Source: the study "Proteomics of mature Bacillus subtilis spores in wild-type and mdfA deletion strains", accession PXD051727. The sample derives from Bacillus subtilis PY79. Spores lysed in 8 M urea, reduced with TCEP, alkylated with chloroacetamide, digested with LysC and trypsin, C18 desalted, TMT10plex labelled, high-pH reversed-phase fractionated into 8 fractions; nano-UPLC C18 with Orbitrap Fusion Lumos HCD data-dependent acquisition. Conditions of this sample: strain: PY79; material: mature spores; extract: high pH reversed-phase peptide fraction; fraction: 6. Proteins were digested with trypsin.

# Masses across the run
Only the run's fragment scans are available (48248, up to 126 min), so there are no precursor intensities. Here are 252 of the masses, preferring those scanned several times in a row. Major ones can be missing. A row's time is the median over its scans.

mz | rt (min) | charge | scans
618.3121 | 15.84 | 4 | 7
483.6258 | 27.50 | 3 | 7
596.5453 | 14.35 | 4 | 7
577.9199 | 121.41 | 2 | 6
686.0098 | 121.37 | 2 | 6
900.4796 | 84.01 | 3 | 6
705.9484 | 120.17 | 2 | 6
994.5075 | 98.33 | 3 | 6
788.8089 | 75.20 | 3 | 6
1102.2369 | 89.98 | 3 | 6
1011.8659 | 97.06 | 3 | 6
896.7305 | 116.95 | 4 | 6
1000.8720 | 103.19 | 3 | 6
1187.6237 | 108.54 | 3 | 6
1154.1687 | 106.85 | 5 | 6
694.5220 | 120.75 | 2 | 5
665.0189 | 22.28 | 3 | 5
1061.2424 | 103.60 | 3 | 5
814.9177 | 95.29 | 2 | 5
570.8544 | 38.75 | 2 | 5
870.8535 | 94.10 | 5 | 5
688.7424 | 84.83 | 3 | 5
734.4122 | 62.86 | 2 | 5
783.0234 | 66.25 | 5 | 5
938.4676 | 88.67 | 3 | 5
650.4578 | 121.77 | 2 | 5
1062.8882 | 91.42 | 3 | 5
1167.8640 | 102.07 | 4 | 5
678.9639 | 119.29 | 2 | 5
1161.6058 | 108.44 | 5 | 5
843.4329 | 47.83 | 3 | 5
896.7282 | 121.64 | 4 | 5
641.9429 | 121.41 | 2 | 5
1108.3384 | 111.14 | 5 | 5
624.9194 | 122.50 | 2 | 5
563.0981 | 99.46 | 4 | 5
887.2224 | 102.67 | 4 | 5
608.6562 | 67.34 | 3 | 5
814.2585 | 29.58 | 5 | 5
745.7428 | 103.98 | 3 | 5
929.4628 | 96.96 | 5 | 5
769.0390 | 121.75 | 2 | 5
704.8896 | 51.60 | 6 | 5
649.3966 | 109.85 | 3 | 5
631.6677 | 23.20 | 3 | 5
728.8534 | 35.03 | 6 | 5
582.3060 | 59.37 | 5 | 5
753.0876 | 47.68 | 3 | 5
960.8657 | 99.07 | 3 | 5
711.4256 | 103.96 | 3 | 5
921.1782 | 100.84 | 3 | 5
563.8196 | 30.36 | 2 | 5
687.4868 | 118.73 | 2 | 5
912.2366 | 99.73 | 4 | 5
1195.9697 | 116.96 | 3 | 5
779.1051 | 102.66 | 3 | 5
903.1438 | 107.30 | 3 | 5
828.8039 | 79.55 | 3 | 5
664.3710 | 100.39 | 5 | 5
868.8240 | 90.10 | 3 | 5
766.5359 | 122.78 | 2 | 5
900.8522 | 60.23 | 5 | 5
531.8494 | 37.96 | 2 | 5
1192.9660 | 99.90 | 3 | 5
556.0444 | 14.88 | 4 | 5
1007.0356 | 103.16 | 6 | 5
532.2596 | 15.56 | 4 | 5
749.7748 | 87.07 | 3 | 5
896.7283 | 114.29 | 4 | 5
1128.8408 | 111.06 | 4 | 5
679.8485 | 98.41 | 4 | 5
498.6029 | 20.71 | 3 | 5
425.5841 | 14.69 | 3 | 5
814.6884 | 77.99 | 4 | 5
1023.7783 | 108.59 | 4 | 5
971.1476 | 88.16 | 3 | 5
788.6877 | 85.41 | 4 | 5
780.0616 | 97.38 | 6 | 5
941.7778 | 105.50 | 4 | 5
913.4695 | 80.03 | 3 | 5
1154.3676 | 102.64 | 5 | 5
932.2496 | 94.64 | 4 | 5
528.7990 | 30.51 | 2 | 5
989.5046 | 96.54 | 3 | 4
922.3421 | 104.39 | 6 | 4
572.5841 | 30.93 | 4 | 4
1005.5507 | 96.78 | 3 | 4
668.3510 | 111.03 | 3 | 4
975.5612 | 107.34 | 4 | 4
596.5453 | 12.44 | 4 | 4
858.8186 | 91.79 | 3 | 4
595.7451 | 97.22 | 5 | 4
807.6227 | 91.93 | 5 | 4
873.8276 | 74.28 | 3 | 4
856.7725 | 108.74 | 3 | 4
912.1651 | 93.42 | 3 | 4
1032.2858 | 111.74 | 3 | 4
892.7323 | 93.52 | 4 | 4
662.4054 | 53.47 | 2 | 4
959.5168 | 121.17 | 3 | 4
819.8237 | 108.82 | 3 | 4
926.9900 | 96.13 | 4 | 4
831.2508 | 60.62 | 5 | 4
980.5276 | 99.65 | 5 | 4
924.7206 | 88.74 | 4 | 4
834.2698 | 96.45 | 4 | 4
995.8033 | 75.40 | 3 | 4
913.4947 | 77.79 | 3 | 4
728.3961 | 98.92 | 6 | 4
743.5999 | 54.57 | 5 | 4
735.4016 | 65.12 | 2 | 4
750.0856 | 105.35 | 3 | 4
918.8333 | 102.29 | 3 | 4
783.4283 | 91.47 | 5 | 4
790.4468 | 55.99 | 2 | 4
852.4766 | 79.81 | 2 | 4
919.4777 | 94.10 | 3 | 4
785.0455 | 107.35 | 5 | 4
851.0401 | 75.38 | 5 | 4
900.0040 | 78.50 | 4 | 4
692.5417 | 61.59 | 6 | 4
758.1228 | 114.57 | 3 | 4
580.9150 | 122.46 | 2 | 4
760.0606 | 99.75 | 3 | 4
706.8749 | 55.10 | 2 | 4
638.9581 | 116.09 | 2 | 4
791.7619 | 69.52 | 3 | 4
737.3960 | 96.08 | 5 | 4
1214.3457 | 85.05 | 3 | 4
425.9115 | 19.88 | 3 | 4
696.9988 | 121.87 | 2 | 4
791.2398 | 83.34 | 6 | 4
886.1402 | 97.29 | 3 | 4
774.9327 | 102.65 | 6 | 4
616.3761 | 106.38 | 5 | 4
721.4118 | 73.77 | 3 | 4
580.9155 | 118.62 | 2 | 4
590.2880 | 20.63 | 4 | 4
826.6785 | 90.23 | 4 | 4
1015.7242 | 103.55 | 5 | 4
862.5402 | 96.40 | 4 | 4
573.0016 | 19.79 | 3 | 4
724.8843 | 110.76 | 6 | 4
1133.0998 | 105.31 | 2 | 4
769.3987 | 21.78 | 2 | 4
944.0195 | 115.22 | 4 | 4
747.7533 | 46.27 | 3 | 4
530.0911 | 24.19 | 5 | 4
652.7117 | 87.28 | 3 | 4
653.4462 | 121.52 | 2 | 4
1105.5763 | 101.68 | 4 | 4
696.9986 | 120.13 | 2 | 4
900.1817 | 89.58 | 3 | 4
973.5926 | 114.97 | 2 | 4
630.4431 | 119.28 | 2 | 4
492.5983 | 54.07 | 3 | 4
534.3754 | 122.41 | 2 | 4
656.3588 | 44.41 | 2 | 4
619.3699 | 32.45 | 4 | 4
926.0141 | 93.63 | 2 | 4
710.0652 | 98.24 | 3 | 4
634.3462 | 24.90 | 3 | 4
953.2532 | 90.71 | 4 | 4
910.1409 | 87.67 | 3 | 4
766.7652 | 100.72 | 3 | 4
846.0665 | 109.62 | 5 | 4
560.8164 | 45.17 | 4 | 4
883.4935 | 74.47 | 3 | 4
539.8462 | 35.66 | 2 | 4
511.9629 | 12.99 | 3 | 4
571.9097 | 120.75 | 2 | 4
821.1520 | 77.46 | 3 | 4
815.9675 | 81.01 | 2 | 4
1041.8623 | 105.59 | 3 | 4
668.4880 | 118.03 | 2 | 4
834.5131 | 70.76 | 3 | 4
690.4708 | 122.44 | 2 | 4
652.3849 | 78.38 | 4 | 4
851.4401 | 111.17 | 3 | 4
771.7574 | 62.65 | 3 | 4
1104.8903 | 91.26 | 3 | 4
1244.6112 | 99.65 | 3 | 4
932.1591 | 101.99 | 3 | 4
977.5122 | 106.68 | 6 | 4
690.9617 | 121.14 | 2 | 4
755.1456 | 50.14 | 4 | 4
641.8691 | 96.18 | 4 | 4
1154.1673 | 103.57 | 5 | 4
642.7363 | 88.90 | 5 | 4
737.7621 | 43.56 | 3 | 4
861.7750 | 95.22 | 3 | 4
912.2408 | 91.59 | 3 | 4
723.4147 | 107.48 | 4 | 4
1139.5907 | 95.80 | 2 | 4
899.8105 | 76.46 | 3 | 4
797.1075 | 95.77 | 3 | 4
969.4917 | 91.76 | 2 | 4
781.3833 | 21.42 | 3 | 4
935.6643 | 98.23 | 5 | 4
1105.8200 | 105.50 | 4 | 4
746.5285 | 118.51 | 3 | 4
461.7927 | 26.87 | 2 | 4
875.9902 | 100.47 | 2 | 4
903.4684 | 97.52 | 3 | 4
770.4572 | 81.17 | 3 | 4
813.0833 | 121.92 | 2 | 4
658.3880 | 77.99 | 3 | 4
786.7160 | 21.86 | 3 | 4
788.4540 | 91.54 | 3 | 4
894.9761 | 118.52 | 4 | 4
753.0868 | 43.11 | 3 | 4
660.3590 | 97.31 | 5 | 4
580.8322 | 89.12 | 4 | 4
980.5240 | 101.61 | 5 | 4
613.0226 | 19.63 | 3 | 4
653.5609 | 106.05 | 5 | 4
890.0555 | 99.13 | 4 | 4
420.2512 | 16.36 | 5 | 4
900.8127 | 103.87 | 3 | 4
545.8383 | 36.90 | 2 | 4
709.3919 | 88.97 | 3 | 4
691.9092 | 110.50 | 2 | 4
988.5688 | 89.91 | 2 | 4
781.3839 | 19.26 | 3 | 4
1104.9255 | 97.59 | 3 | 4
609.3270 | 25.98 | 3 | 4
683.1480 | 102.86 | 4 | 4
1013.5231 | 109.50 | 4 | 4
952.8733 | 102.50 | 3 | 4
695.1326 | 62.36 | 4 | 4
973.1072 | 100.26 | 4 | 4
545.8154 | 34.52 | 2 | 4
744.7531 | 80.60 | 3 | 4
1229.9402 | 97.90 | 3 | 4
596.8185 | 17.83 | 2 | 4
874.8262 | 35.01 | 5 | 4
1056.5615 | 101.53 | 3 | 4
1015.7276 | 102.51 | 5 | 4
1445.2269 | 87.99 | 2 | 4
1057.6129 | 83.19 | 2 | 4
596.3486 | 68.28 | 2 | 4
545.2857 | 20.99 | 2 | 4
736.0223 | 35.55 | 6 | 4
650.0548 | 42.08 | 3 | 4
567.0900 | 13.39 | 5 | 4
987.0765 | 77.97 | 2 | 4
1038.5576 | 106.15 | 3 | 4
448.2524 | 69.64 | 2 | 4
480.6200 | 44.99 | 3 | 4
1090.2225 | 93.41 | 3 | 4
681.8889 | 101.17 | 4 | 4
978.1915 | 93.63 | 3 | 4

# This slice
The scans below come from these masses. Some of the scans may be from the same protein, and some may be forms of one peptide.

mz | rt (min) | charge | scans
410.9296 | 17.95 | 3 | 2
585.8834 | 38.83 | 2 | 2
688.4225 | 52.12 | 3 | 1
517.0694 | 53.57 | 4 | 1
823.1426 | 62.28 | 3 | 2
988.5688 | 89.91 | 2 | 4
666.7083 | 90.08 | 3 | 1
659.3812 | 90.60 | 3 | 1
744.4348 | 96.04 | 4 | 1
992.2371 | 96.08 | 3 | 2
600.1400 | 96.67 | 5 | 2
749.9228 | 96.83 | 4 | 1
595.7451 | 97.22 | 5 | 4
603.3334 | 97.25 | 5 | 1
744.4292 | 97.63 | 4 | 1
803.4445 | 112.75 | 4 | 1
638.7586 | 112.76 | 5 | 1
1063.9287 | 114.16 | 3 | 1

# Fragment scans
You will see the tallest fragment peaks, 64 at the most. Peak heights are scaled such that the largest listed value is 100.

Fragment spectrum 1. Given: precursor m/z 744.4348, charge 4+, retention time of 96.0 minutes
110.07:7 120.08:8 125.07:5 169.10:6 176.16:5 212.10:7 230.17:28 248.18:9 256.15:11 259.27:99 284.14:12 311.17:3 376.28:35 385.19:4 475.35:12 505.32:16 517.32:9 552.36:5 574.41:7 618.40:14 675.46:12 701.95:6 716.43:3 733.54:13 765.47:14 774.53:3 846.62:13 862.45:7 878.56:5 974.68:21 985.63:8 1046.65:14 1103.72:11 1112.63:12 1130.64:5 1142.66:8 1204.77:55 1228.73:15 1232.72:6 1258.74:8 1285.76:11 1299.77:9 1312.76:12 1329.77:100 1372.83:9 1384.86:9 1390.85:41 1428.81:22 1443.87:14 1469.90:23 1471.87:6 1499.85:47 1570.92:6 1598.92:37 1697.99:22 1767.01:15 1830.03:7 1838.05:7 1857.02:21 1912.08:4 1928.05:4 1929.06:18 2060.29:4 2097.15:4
Fragment assignments: imm(F) 120.08; intact tag 230.17; y_1 376.28; y_2 505.32; b_3 517.32; y_3 618.40; y_4 765.47; y_5 878.56; y_7 1046.65; b_8 1228.73; b_9 1299.77; b_10 1428.81; b_11 1499.85; a_12 1570.92; b_12 1598.92; b_13 1697.99; b_15 1929.06; b_17 2097.15
Possible peptides:
1) (+229.16)-SSIPAADK(+229.16)AEAVVC(+57.02)APALFLEK(+229.16) | 90%
From: Triosephosphate isomerase (tpiA, P27876)

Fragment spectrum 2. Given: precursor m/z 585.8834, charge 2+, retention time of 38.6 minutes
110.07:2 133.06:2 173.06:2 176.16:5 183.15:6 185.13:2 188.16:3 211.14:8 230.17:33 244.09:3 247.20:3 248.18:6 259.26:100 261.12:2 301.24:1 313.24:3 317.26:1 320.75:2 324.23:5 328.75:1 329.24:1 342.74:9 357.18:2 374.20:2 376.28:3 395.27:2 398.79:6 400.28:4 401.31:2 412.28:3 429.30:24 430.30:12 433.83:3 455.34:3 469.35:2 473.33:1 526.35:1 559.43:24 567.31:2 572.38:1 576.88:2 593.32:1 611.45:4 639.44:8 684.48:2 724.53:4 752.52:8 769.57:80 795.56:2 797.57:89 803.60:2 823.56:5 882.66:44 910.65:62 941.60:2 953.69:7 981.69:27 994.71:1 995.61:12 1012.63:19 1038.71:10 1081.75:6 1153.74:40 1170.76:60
Fragment assignments: y_1 133.06; y_2-NH3 173.06; intact tag 230.17; y_3-NH3 244.09; y_3 261.12; int(PII) 324.23; y_4-NH3 357.18; y_4 374.20; int(PIIA) 395.27; a_1 559.43; y_6-NH3 567.31; precursor-H2O 2+ 576.88; b_2 684.48; a_3 769.57; b_3 797.57; a_4 882.66; b_4 910.65; a_5 953.69; b_5 981.69; b_6 1038.71; precursor 1170.76
Possible peptides:
1) (+229.16)-K(+229.16)PIIAGN | 90%
From: Triosephosphate isomerase (tpiA, P27876)

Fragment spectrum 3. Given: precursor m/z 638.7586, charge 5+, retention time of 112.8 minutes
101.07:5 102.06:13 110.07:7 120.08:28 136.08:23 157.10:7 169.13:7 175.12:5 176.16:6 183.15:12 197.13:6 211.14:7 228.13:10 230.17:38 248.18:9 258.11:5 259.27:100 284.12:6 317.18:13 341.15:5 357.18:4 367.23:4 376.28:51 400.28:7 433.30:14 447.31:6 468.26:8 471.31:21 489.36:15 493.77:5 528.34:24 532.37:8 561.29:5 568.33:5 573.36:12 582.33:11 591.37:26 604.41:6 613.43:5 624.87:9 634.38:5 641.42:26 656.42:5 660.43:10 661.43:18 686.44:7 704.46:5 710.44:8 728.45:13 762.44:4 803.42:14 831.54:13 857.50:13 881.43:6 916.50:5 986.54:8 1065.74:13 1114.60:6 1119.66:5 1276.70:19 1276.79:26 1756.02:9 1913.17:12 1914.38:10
Fragment assignments: imm(Q) 101.07; imm(E) 102.06; imm(Y) 136.08; intact tag 230.17; int(EQV) 357.18; y_1 376.28; b_2 400.28; y_2 433.30; int(PIWA) 468.26; b_3 471.31; b_4 528.34; y_4-H2O 573.36; y_4 591.37; a_5 613.43; b_5 641.42; y_5-H2O 686.44; b_6-H2O 710.44; b_6 728.45; b_7 857.50; b_8 986.54; b_9 1114.60
Possible peptides:
1) (+229.16)-GLAGLSEEQVAASVIAYEPIWAIGTGK(+229.16) at M+1 | 90%
From: Triosephosphate isomerase (tpiA, P27876)

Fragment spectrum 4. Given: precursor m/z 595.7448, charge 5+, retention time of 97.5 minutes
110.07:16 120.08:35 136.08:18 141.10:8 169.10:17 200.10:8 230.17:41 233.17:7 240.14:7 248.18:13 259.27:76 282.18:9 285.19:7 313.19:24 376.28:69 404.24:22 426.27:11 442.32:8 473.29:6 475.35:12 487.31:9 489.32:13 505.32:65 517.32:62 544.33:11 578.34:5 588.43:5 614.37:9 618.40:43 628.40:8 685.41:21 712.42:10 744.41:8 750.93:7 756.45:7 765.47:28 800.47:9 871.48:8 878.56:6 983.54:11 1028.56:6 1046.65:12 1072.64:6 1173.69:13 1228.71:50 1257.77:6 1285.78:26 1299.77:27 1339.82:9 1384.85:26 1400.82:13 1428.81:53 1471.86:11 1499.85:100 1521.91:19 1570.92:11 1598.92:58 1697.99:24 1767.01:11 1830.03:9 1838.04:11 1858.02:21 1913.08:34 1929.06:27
The same neutral mass as scan 1, at another charge. Recurring here: scan 1's b_13, b_15, y_1, y_2, y_3, y_4, y_5 and y_7.
Fragment assignments: imm(F) 120.08; int(PA-CO) 141.10; int(PA) 169.10; intact tag 230.17; int(PAA) 240.14; int(IPA) 282.18; y_1 376.28; b_2 404.24; int(DK(+229.16)) 473.29; y_2-H2O 487.31; a_3 489.32; y_2 505.32; b_3 517.32; int(ADK(+229.16)) 544.33; b_4 614.37; y_3 618.40; b_5 685.41; int(PAADK(+229.16)) 712.42; b_6 756.45; y_4 765.47; b_7 871.48; y_5 878.56; y_7 1046.65; b_9 1299.77; a_10 1400.82; b_10 1428.81; a_11 1471.86; b_11 1499.85; a_12 1570.92; b_12 1598.92; b_13 1697.99; a_14 1830.03; b_14 1858.02; b_15 1929.06
Possible peptides:
1) (+229.16)-SSIPAADK(+229.16)AEAVVC(+57.02)APALFLEK(+229.16) | 99%
From: Triosephosphate isomerase (tpiA, P27876)

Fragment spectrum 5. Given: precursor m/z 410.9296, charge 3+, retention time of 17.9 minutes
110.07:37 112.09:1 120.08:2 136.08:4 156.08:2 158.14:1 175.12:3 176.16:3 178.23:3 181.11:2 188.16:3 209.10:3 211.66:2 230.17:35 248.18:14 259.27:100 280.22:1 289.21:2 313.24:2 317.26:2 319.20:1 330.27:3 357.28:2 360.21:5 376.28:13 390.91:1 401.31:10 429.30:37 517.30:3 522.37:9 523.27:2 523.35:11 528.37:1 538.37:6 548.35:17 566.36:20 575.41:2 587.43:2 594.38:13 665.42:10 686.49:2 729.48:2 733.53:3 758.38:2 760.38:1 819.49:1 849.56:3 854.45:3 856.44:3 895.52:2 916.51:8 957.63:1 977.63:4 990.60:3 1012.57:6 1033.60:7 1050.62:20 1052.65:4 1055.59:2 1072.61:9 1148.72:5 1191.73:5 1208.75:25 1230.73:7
Fragment assignments: imm(H) 110.07; imm(F) 120.08; intact tag 230.17; b_4 2+ 319.20; a_1 330.27; y_1 376.28; a_2 401.31; b_2 429.30; y_2 523.35; a_3 538.37; b_3-H2O 548.35; b_3 566.36; y_3 594.38; y_4 665.42
Possible peptides:
1) K(+229.16)AHAAFK(+229.16) | 80%
2) something unlisted | 20%
From: Triosephosphate isomerase (tpiA, P27876), if the peptide is right

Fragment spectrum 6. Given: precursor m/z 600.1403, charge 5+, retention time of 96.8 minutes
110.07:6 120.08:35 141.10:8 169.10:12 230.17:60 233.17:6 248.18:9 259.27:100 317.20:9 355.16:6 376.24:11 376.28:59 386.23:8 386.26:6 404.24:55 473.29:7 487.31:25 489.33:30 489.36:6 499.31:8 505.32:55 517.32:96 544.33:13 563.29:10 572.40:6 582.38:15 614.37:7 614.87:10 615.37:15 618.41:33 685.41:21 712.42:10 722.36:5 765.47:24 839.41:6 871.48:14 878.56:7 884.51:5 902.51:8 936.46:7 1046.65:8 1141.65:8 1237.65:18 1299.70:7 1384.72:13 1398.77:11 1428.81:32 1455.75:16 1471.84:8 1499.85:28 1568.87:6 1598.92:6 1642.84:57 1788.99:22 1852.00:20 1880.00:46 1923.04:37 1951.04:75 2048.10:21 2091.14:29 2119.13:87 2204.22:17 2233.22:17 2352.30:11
Fragment assignments: no assignments
Possible peptides: none found

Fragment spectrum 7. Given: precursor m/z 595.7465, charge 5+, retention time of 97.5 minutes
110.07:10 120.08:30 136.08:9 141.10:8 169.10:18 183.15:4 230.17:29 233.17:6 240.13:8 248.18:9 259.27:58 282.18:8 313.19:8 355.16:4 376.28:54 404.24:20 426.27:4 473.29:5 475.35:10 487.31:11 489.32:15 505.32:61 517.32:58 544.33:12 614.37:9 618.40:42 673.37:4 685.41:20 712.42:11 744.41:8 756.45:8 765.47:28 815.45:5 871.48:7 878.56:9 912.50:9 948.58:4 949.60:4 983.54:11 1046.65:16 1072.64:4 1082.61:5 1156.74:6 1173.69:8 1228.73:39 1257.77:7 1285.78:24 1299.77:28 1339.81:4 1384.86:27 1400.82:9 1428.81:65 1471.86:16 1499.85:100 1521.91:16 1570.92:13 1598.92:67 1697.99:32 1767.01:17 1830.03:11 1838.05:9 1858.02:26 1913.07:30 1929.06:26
Same precursor as scan 4 and at about the same time. The peaks in common include scan 4's b_14, b_15, y_1, y_2, y_3, y_4, y_5 and y_7.
Fragment assignments: imm(F) 120.08; int(PA-CO) 141.10; int(PA) 169.10; intact tag 230.17; int(PAA) 240.13; int(IPA) 282.18; int(PAAD) 355.16; y_1 376.28; b_2 404.24; int(DK(+229.16)) 473.29; y_2-H2O 487.31; a_3 489.32; y_2 505.32; b_3 517.32; int(ADK(+229.16)) 544.33; b_4 614.37; y_3 618.40; int(DK(+229.16)AE) 673.37; b_5 685.41; int(PAADK(+229.16)) 712.42; b_6 756.45; y_4 765.47; b_7 871.48; y_5 878.56; y_6 949.60; y_7 1046.65; b_8 1228.73; b_9 1299.77; a_10 1400.82; b_10 1428.81; a_11 1471.86; b_11 1499.85; a_12 1570.92; b_12 1598.92; b_13 1697.99; a_14 1830.03; b_14 1858.02; b_15 1929.06
Possible peptides:
1) (+229.16)-SSIPAADK(+229.16)AEAVVC(+57.02)APALFLEK(+229.16) | 99%
From: Triosephosphate isomerase (tpiA, P27876)

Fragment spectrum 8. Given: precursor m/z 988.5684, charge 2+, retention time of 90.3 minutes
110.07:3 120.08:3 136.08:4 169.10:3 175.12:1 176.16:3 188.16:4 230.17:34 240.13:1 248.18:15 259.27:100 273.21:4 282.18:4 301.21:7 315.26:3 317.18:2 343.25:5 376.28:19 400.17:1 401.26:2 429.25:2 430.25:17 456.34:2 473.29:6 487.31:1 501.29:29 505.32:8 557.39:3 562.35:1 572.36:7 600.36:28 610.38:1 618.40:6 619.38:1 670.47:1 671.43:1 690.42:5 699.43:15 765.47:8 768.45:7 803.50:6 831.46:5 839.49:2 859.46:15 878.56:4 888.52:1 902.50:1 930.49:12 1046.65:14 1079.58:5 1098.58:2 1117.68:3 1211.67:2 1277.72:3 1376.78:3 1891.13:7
Compared with scan 4, the neutral mass is about 998.57 Da lighter. Shared peaks include that scan's y_1, y_2, y_3, y_4, y_5 and y_7. Moved by the same mass: scan 4's b_9 to 301.21 (b_1 here), b_10 to 430.25 (b_2 here), b_11 to 501.29 (b_3 here), b_12 to 600.36 (b_4 here), b_13 to 699.43 (b_5 here).
Fragment assignments: imm(F) 120.08; int(AP) 169.10; intact tag 230.17; int(APA) 240.13; a_1 273.21; int(PAL) 282.18; b_1 301.21; y_1 376.28; int(C(+57.02)APA) 400.17; int(PALF) 429.25; b_2 430.25; a_3 473.29; y_2-H2O 487.31; b_3 501.29; y_2 505.32; a_4 572.36; b_4 600.36; y_3 618.40; a_5 671.43; b_5 699.43; y_4 765.47; a_6 831.46; b_6 859.46; y_5 878.56; a_7 902.50; b_7 930.49; y_7 1046.65; b_9 1098.58; y_8 1117.68; b_10 1211.67; y_9 1277.72; y_10 1376.78
Possible peptides:
1) (+229.16)-AEAVVC(+57.02)APALFLEK(+229.16) | 99%
From: Triosephosphate isomerase (tpiA, P27876)

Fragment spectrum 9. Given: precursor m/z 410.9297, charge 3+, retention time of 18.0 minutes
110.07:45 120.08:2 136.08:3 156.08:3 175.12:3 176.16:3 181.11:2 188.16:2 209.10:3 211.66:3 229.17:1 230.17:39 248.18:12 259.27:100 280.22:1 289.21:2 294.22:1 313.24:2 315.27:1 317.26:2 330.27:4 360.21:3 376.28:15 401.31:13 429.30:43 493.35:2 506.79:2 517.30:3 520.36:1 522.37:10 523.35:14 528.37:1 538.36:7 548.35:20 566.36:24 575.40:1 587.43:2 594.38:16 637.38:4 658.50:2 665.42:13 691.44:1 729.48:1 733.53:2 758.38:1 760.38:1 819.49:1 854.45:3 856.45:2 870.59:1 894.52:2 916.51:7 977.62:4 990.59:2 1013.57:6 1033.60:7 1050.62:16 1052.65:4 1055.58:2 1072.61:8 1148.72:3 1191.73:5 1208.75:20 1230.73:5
Fragment assignments: imm(H) 110.07; imm(F) 120.08; int(AH-CO) 181.11; int(AH) 209.10; intact tag 230.17; a_1 330.27; y_1 376.28; a_2 401.31; b_2 429.30; y_2 523.35; a_3 538.36; b_3-H2O 548.35; b_3 566.36; y_3 594.38; y_4 665.42
Possible peptides:
1) K(+229.16)AHAAFK(+229.16) | 80%
2) something unlisted | 20%
From: Triosephosphate isomerase (tpiA, P27876), if the peptide is right

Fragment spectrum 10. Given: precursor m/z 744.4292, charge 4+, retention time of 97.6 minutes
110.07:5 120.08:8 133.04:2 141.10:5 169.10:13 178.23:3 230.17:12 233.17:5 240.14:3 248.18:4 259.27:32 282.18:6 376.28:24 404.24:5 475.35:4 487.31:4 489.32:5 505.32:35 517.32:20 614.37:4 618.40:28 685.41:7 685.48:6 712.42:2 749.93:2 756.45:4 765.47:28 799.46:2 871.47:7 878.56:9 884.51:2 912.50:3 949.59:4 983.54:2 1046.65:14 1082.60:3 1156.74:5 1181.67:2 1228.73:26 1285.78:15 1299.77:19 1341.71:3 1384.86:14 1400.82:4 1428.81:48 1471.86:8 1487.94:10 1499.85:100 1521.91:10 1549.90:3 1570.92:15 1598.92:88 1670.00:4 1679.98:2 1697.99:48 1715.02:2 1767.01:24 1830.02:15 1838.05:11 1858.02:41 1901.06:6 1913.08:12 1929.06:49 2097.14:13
The same neutral mass as scan 4, in a different charge state and at about the same time. Shared peaks include that scan's b_14, b_15, y_1, y_2, y_3, y_4, y_5 and y_7.
Fragment assignments: imm(F) 120.08; imm(C(cam)) 133.04; int(PA-CO) 141.10; int(PA) 169.10; intact tag 230.17; int(PAA) 240.14; int(IPA) 282.18; y_1 376.28; b_2 404.24; y_2-H2O 487.31; a_3 489.32; y_2 505.32; b_3 517.32; b_4 614.37; y_3 618.40; b_5 685.41; int(PAADK(+229.16)) 712.42; b_6 756.45; y_4 765.47; b_7 871.47; y_5 878.56; y_6 949.59; y_7 1046.65; b_8 1228.73; b_9 1299.77; a_10 1400.82; b_10 1428.81; a_11 1471.86; b_11 1499.85; a_12 1570.92; b_12 1598.92; a_13 1670.00; b_13-H2O 1679.98; b_13 1697.99; a_14 1830.02; b_14 1858.02; a_15 1901.06; b_15 1929.06; b_17 2097.14
Possible peptides:
1) (+229.16)-SSIPAADK(+229.16)AEAVVC(+57.02)APALFLEK(+229.16) | 99%
From: Triosephosphate isomerase (tpiA, P27876)

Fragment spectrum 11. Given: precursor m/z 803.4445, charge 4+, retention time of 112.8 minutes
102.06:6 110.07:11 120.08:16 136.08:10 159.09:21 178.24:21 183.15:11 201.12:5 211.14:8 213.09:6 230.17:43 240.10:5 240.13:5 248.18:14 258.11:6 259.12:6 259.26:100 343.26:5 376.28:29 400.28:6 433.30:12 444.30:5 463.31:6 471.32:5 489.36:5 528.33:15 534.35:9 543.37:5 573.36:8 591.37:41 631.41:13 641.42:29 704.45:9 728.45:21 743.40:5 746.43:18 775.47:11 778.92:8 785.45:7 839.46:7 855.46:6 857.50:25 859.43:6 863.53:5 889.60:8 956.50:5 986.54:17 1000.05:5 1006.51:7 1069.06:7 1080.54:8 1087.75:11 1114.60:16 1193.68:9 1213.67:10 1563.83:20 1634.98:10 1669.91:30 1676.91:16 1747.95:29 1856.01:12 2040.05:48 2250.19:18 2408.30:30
Fragment assignments: imm(E) 102.06; imm(Y) 136.08; imm(W) 159.09; int(PI-CO) 183.15; int(LS) 201.12; int(PI) 211.14; intact tag 230.17; int(EQ-H2O) 240.10; int(EQ) 258.11; y_1 376.28; b_2 400.28; y_2 433.30; b_3 471.32; b_4 528.33; y_3 534.35; y_4-H2O 573.36; y_4 591.37; b_5 641.42; y_5 704.45; b_6 728.45; y_11 2+ 743.40; y_12 2+ 778.92; b_7 857.50; b_8 986.54; b_9 1114.60; b_10 1213.67; y_13 1669.91; y_15 1856.01; b_18 2040.05; b_20 2250.19
Possible peptides:
1) (+229.16)-GLAGLSEEQVAASVIAYEPIWAIGTGK(+229.16) with a sodium ion in place of a proton (+21.982 Da); the site is not settled | 90%
From: Triosephosphate isomerase (tpiA, P27876)

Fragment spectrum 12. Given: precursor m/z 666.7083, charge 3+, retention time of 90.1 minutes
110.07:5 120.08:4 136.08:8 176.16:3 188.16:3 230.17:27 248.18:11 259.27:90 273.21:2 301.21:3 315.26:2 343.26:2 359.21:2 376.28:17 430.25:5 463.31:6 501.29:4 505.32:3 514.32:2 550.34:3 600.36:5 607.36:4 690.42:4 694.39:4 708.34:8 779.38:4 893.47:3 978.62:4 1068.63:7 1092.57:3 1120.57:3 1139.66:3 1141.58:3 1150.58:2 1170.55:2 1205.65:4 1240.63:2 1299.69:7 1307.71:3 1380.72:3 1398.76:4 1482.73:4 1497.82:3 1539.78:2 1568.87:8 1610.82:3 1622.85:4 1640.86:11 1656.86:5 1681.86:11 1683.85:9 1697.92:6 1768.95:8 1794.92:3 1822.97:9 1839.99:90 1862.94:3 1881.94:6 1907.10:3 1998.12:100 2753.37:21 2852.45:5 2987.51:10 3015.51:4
Fragment assignments: no assignments
Possible peptides: none found

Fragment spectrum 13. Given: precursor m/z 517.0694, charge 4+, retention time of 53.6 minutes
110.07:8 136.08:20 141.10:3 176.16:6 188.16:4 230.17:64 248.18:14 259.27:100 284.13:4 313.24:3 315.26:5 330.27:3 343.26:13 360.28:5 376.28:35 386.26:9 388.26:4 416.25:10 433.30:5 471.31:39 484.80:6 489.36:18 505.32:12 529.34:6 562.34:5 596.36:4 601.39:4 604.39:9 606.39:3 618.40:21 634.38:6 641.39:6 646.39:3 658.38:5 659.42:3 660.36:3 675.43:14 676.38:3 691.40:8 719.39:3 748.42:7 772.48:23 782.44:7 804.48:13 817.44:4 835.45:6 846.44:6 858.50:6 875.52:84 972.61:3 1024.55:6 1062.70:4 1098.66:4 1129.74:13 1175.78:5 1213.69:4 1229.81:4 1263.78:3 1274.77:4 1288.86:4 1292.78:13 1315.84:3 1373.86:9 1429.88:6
Fragment assignments: imm(Y) 136.08; intact tag 230.17; int(PAN(+0.98)) 284.13; a_1 315.26; b_1 343.26; y_1 376.28; b_2 471.31; y_2 489.36; int(GSVK(+229.16)) 601.39; y_3 604.39; a_3 606.39; b_3 634.38; int(K(+229.16)PAN(+0.98)) 641.39; b_8 2+ 646.39; y_4 675.43; b_4 691.40; b_5 748.42; y_5 772.48; b_6-H2O 817.44; b_6 835.45; y_6 1129.74; y_8 1315.84; y_10 1429.88
Possible peptides:
1) (+229.16)-IQYGGSVK(+229.16)PAN(+0.98)IK(+229.16) at M+2 | 90%
From: Triosephosphate isomerase (tpiA, P27876)

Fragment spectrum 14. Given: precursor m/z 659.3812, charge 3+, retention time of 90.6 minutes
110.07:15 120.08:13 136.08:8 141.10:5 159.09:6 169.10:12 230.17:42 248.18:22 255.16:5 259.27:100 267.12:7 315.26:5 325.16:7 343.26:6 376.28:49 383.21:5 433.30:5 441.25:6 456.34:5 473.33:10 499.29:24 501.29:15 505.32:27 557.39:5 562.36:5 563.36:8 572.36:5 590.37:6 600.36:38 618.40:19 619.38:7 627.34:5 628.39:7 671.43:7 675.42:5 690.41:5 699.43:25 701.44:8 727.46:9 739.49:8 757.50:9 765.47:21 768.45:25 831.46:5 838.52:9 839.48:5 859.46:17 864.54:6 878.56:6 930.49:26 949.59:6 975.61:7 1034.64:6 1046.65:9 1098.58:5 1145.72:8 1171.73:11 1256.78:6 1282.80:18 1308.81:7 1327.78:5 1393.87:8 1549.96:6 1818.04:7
The same neutral mass as scan 8, at another charge and at about the same time. The peaks in common include that scan's b_7, b_9, y_1, y_2, y_3, y_4, y_5 and y_7.
Fragment assignments: imm(F) 120.08; intact tag 230.17; y_1 376.28; b_3 501.29; y_2 505.32; a_4 572.36; b_4 600.36; y_3 618.40; a_5 671.43; b_5 699.43; y_4 765.47; a_6 831.46; b_6 859.46; y_5 878.56; b_7 930.49; y_6 949.59; y_7 1046.65; b_9 1098.58
Possible peptides:
1) (+229.16)-AEAVVC(+57.02)APALFLEK(+229.16) | 99%
From: Triosephosphate isomerase (tpiA, P27876)
Probable co-eluting peptide: (+229.16)-LITLSIGENDAGWK(+229.16) [z=3] - b_2 456.34; b_3 557.39; y_2 562.36; y_3 619.38; y_4 690.41; b_5 757.50

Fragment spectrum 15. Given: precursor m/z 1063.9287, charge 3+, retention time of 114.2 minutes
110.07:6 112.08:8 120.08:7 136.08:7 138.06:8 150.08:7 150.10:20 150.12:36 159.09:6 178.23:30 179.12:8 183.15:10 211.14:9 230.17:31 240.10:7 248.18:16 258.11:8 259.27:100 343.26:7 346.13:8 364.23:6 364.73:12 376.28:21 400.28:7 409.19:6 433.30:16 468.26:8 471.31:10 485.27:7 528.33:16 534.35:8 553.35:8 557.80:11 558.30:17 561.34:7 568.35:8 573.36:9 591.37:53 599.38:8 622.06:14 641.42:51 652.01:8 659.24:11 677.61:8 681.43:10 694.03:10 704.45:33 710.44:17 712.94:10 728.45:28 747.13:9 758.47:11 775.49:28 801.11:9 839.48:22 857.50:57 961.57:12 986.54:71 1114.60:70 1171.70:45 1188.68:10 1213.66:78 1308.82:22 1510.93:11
Fragment assignments: imm(Y) 136.08; imm(W) 159.09; int(PI-CO) 183.15; int(PI) 211.14; intact tag 230.17; int(EQ-H2O) 240.10; int(EQ) 258.11; int(SEE) 346.13; y_1 376.28; b_2 400.28; y_2 433.30; int(PIWA) 468.26; b_3 471.31; b_4 528.33; y_3 534.35; y_4-H2O 573.36; y_4 591.37; b_5 641.42; y_5 704.45; b_6-H2O 710.44; b_6 728.45; y_6-NH3 758.47; y_6 775.49; b_7-H2O 839.48; b_7 857.50; y_7 961.57; b_8 986.54; b_9 1114.60; y_9 1171.70; b_10 1213.66
Possible peptides:
1) (+229.16)-GLAGLSEEQVAASVIAYEPIWAIGTGK(+229.16) at M+1 | 99%
From: Triosephosphate isomerase (tpiA, P27876)

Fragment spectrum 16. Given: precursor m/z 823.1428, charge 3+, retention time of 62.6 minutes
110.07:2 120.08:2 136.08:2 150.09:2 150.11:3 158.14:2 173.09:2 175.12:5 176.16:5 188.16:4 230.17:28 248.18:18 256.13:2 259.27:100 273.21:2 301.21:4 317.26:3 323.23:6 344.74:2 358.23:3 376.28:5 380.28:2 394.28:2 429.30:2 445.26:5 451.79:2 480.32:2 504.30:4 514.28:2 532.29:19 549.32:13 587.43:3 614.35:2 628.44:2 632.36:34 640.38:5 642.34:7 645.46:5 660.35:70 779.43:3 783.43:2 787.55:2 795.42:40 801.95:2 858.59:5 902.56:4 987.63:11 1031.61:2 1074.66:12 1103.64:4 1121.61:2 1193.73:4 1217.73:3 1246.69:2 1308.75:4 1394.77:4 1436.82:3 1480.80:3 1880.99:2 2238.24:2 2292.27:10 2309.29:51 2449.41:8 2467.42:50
Fragment assignments: imm(F) 120.08; y_1 175.12; intact tag 230.17; y_3 2+ 323.23; b_2 2+ 344.74; b_3 2+ 394.28; y_6 2+ 451.79; b_1 587.43; y_3-NH3 628.44; y_3 645.46; b_10 2+ 783.43; b_3 787.55; b_4 858.59; y_6 902.56; b_5 987.63; y_7 1031.61; b_6 1074.66; y_9 1246.69; b_8 1308.75; b_9 1436.82; y_11 1480.80; y_15 1880.99; precursor 2467.42
Possible peptides:
1) (+229.16)-K(+229.16)TVAESFSQEAADK(+229.16)LR | 90%
From: Triosephosphate isomerase (tpiA, P27876)

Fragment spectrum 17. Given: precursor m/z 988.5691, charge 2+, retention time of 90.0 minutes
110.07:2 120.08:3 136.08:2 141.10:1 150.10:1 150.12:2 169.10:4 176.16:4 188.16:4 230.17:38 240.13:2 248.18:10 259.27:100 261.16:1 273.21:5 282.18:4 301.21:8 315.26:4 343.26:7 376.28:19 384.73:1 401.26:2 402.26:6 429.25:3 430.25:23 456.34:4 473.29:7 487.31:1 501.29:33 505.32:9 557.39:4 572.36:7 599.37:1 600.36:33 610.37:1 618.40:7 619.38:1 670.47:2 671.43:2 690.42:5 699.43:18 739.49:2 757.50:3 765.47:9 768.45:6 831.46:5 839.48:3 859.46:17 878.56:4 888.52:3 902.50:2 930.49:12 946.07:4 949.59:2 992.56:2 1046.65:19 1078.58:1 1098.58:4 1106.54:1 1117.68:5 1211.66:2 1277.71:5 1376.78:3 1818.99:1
Same precursor as scan 8 and at about the same time. Recurring here: scan 8's y_2, y_3, y_4, y_5, y_7, y_8, y_9 and y_10.
Fragment assignments: imm(F) 120.08; int(AP-CO) 141.10; int(AP) 169.10; intact tag 230.17; int(APA) 240.13; int(LF) 261.16; a_1 273.21; int(PAL) 282.18; b_1 301.21; y_1 376.28; a_2 402.26; int(PALF) 429.25; b_2 430.25; a_3 473.29; y_2-H2O 487.31; b_3 501.29; y_2 505.32; a_4 572.36; b_4 600.36; y_3 618.40; a_5 671.43; b_5 699.43; y_4 765.47; a_6 831.46; b_6 859.46; y_5 878.56; a_7 902.50; b_7 930.49; y_6 949.59; y_7 1046.65; b_9 1098.58; y_8 1117.68; b_10 1211.66; y_9 1277.71; y_10 1376.78
Possible peptides:
1) (+229.16)-AEAVVC(+57.02)APALFLEK(+229.16) | 99%
From: Triosephosphate isomerase (tpiA, P27876)

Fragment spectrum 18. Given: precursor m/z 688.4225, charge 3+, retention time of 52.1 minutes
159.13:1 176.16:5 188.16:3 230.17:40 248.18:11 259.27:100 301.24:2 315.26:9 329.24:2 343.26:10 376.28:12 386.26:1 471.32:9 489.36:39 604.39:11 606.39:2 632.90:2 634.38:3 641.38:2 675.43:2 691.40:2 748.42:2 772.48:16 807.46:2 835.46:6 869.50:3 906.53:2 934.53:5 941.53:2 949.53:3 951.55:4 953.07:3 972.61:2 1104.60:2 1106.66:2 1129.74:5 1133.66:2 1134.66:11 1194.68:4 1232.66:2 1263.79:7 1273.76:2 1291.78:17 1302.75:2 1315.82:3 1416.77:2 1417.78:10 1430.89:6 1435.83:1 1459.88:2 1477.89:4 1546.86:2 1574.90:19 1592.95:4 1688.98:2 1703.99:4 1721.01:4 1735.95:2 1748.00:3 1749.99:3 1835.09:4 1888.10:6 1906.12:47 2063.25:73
Fragment assignments: intact tag 230.17; a_1 315.26; b_1 343.26; y_1 376.28; b_2 471.32; y_2 489.36; y_3 604.39; a_3 606.39; b_3 634.38; int(K(+229.16)PAN(+0.98)) 641.38; y_4 675.43; b_4 691.40; b_5 748.42; y_5 772.48; a_6 807.46; b_6 835.46; a_7 906.53; b_7 934.53; y_6 1129.74; a_8 1263.79; b_8 1291.78; b_10 1459.88; b_11 1574.90; y_11 1592.95; y_12-NH3 1703.99; y_12 1721.01; precursor 2063.25
Possible peptides:
1) (+229.16)-IQYGGSVK(+229.16)PAN(+0.98)IK(+229.16) | 99%
From: Triosephosphate isomerase (tpiA, P27876)

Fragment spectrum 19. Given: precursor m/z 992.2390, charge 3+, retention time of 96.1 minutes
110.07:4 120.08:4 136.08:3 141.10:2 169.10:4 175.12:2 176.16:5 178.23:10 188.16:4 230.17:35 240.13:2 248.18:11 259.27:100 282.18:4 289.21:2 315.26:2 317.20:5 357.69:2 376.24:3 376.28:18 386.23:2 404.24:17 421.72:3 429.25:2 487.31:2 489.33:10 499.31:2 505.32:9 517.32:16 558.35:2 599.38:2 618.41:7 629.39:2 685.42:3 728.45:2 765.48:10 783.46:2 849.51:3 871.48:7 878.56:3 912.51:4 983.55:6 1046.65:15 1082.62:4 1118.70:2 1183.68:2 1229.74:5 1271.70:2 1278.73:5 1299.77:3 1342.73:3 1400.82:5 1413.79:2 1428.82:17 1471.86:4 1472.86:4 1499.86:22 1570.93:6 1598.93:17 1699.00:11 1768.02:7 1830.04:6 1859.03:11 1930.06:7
The same neutral mass as scan 7, at another charge. The peaks in common include that scan's b_11, b_12, y_1, y_2, y_3, y_4, y_5 and y_7.
Fragment assignments: imm(F) 120.08; int(PA-CO) 141.10; int(PA) 169.10; intact tag 230.17; int(PAA) 240.13; int(IPA) 282.18; a_1 289.21; b_1 317.20; a_2 376.24; y_1 376.28; b_2-H2O 386.23; b_2 404.24; int(PALF) 429.25; y_2-H2O 487.31; a_3 489.33; b_3-H2O 499.31; y_2 505.32; b_3 517.32; int(K(+229.16)AE) 558.35; y_3 618.41; int(K(+229.16)AEA) 629.39; b_5 685.42; y_4 765.48; int(PAADK(+229.16)A) 783.46; b_13 2+ 849.51; b_7 871.48; y_5 878.56; y_7 1046.65; b_9 1299.77; a_10 1400.82; b_10 1428.82; a_11 1471.86; a_11 isotope 1472.86; b_11 1499.86; a_12 1570.93; b_12 1598.93
Possible peptides:
1) (+229.16)-SSIPAADK(+229.16)AEAVVC(+57.02)APALFLEK(+229.16) | 99%
From: Triosephosphate isomerase (tpiA, P27876)

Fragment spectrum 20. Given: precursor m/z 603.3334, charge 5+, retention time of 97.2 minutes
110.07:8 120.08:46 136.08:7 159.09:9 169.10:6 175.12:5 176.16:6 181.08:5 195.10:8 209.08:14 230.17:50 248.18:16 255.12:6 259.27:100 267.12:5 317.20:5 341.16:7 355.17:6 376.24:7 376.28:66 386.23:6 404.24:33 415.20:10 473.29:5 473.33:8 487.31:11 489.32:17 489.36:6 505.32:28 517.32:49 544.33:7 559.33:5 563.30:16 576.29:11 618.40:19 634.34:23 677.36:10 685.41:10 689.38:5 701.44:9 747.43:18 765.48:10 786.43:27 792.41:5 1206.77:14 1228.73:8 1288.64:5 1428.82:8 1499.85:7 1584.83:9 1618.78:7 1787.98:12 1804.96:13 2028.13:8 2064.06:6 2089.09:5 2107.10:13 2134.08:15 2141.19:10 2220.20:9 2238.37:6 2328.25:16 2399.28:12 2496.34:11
Fragment assignments: no assignments
Possible peptides: no confident match

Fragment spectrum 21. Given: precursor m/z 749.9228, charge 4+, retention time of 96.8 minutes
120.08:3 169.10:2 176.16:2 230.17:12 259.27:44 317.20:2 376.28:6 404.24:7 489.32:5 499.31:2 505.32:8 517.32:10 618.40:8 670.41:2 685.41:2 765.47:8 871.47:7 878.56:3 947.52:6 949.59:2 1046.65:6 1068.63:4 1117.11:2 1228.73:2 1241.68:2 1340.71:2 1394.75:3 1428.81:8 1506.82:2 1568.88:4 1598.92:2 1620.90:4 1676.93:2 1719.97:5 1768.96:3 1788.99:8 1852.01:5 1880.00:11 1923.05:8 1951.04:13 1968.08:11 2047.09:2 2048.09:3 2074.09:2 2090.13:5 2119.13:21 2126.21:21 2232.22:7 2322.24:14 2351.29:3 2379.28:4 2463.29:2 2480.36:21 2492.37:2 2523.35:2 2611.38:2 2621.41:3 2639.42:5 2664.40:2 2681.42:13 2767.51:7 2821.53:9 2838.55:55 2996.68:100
Fragment assignments: no assignments
Possible peptides: none found

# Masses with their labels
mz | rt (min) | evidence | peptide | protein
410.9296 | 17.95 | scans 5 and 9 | K(+229.16)AHAAFK(+229.16) (uncertain) | tpiA, if the peptide is right
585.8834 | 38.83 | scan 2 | (+229.16)-K(+229.16)PIIAGN | tpiA
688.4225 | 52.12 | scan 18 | (+229.16)-IQYGGSVK(+229.16)PAN(+0.98)IK(+229.16) | tpiA
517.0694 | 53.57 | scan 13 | (+229.16)-IQYGGSVK(+229.16)PAN(+0.98)IK(+229.16) at M+2 | tpiA
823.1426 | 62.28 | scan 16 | (+229.16)-K(+229.16)TVAESFSQEAADK(+229.16)LR | tpiA
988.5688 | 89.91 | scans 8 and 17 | (+229.16)-AEAVVC(+57.02)APALFLEK(+229.16) | tpiA
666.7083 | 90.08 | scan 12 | unknown | -
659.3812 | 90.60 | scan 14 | (+229.16)-AEAVVC(+57.02)APALFLEK(+229.16) | tpiA
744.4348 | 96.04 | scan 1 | (+229.16)-SSIPAADK(+229.16)AEAVVC(+57.02)APALFLEK(+229.16) | tpiA
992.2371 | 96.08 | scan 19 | (+229.16)-SSIPAADK(+229.16)AEAVVC(+57.02)APALFLEK(+229.16) | tpiA
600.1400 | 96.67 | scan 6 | unknown | -
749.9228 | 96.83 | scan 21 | unknown | -
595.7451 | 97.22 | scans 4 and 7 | (+229.16)-SSIPAADK(+229.16)AEAVVC(+57.02)APALFLEK(+229.16) | tpiA
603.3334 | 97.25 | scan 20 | unknown | -
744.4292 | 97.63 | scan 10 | (+229.16)-SSIPAADK(+229.16)AEAVVC(+57.02)APALFLEK(+229.16) | tpiA
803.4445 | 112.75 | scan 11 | (+229.16)-GLAGLSEEQVAASVIAYEPIWAIGTGK(+229.16) with a sodium ion in place of a proton (+21.982 Da); the site is not settled | tpiA
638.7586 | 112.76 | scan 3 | (+229.16)-GLAGLSEEQVAASVIAYEPIWAIGTGK(+229.16) at M+1 | tpiA
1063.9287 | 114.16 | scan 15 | (+229.16)-GLAGLSEEQVAASVIAYEPIWAIGTGK(+229.16) at M+1 | tpiA

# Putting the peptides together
- Scans 1, 2, 3, 4, 7, 8, 10, 11, 13, 14, 15, 16, 17, 18 and 19: 6 peptides of Triosephosphate isomerase (tpiA, P27876). These scans cover residues 3-9, 28-49, 150-176 and 192-220 of its 253 residues. Scans 5 and 9 may belong here too.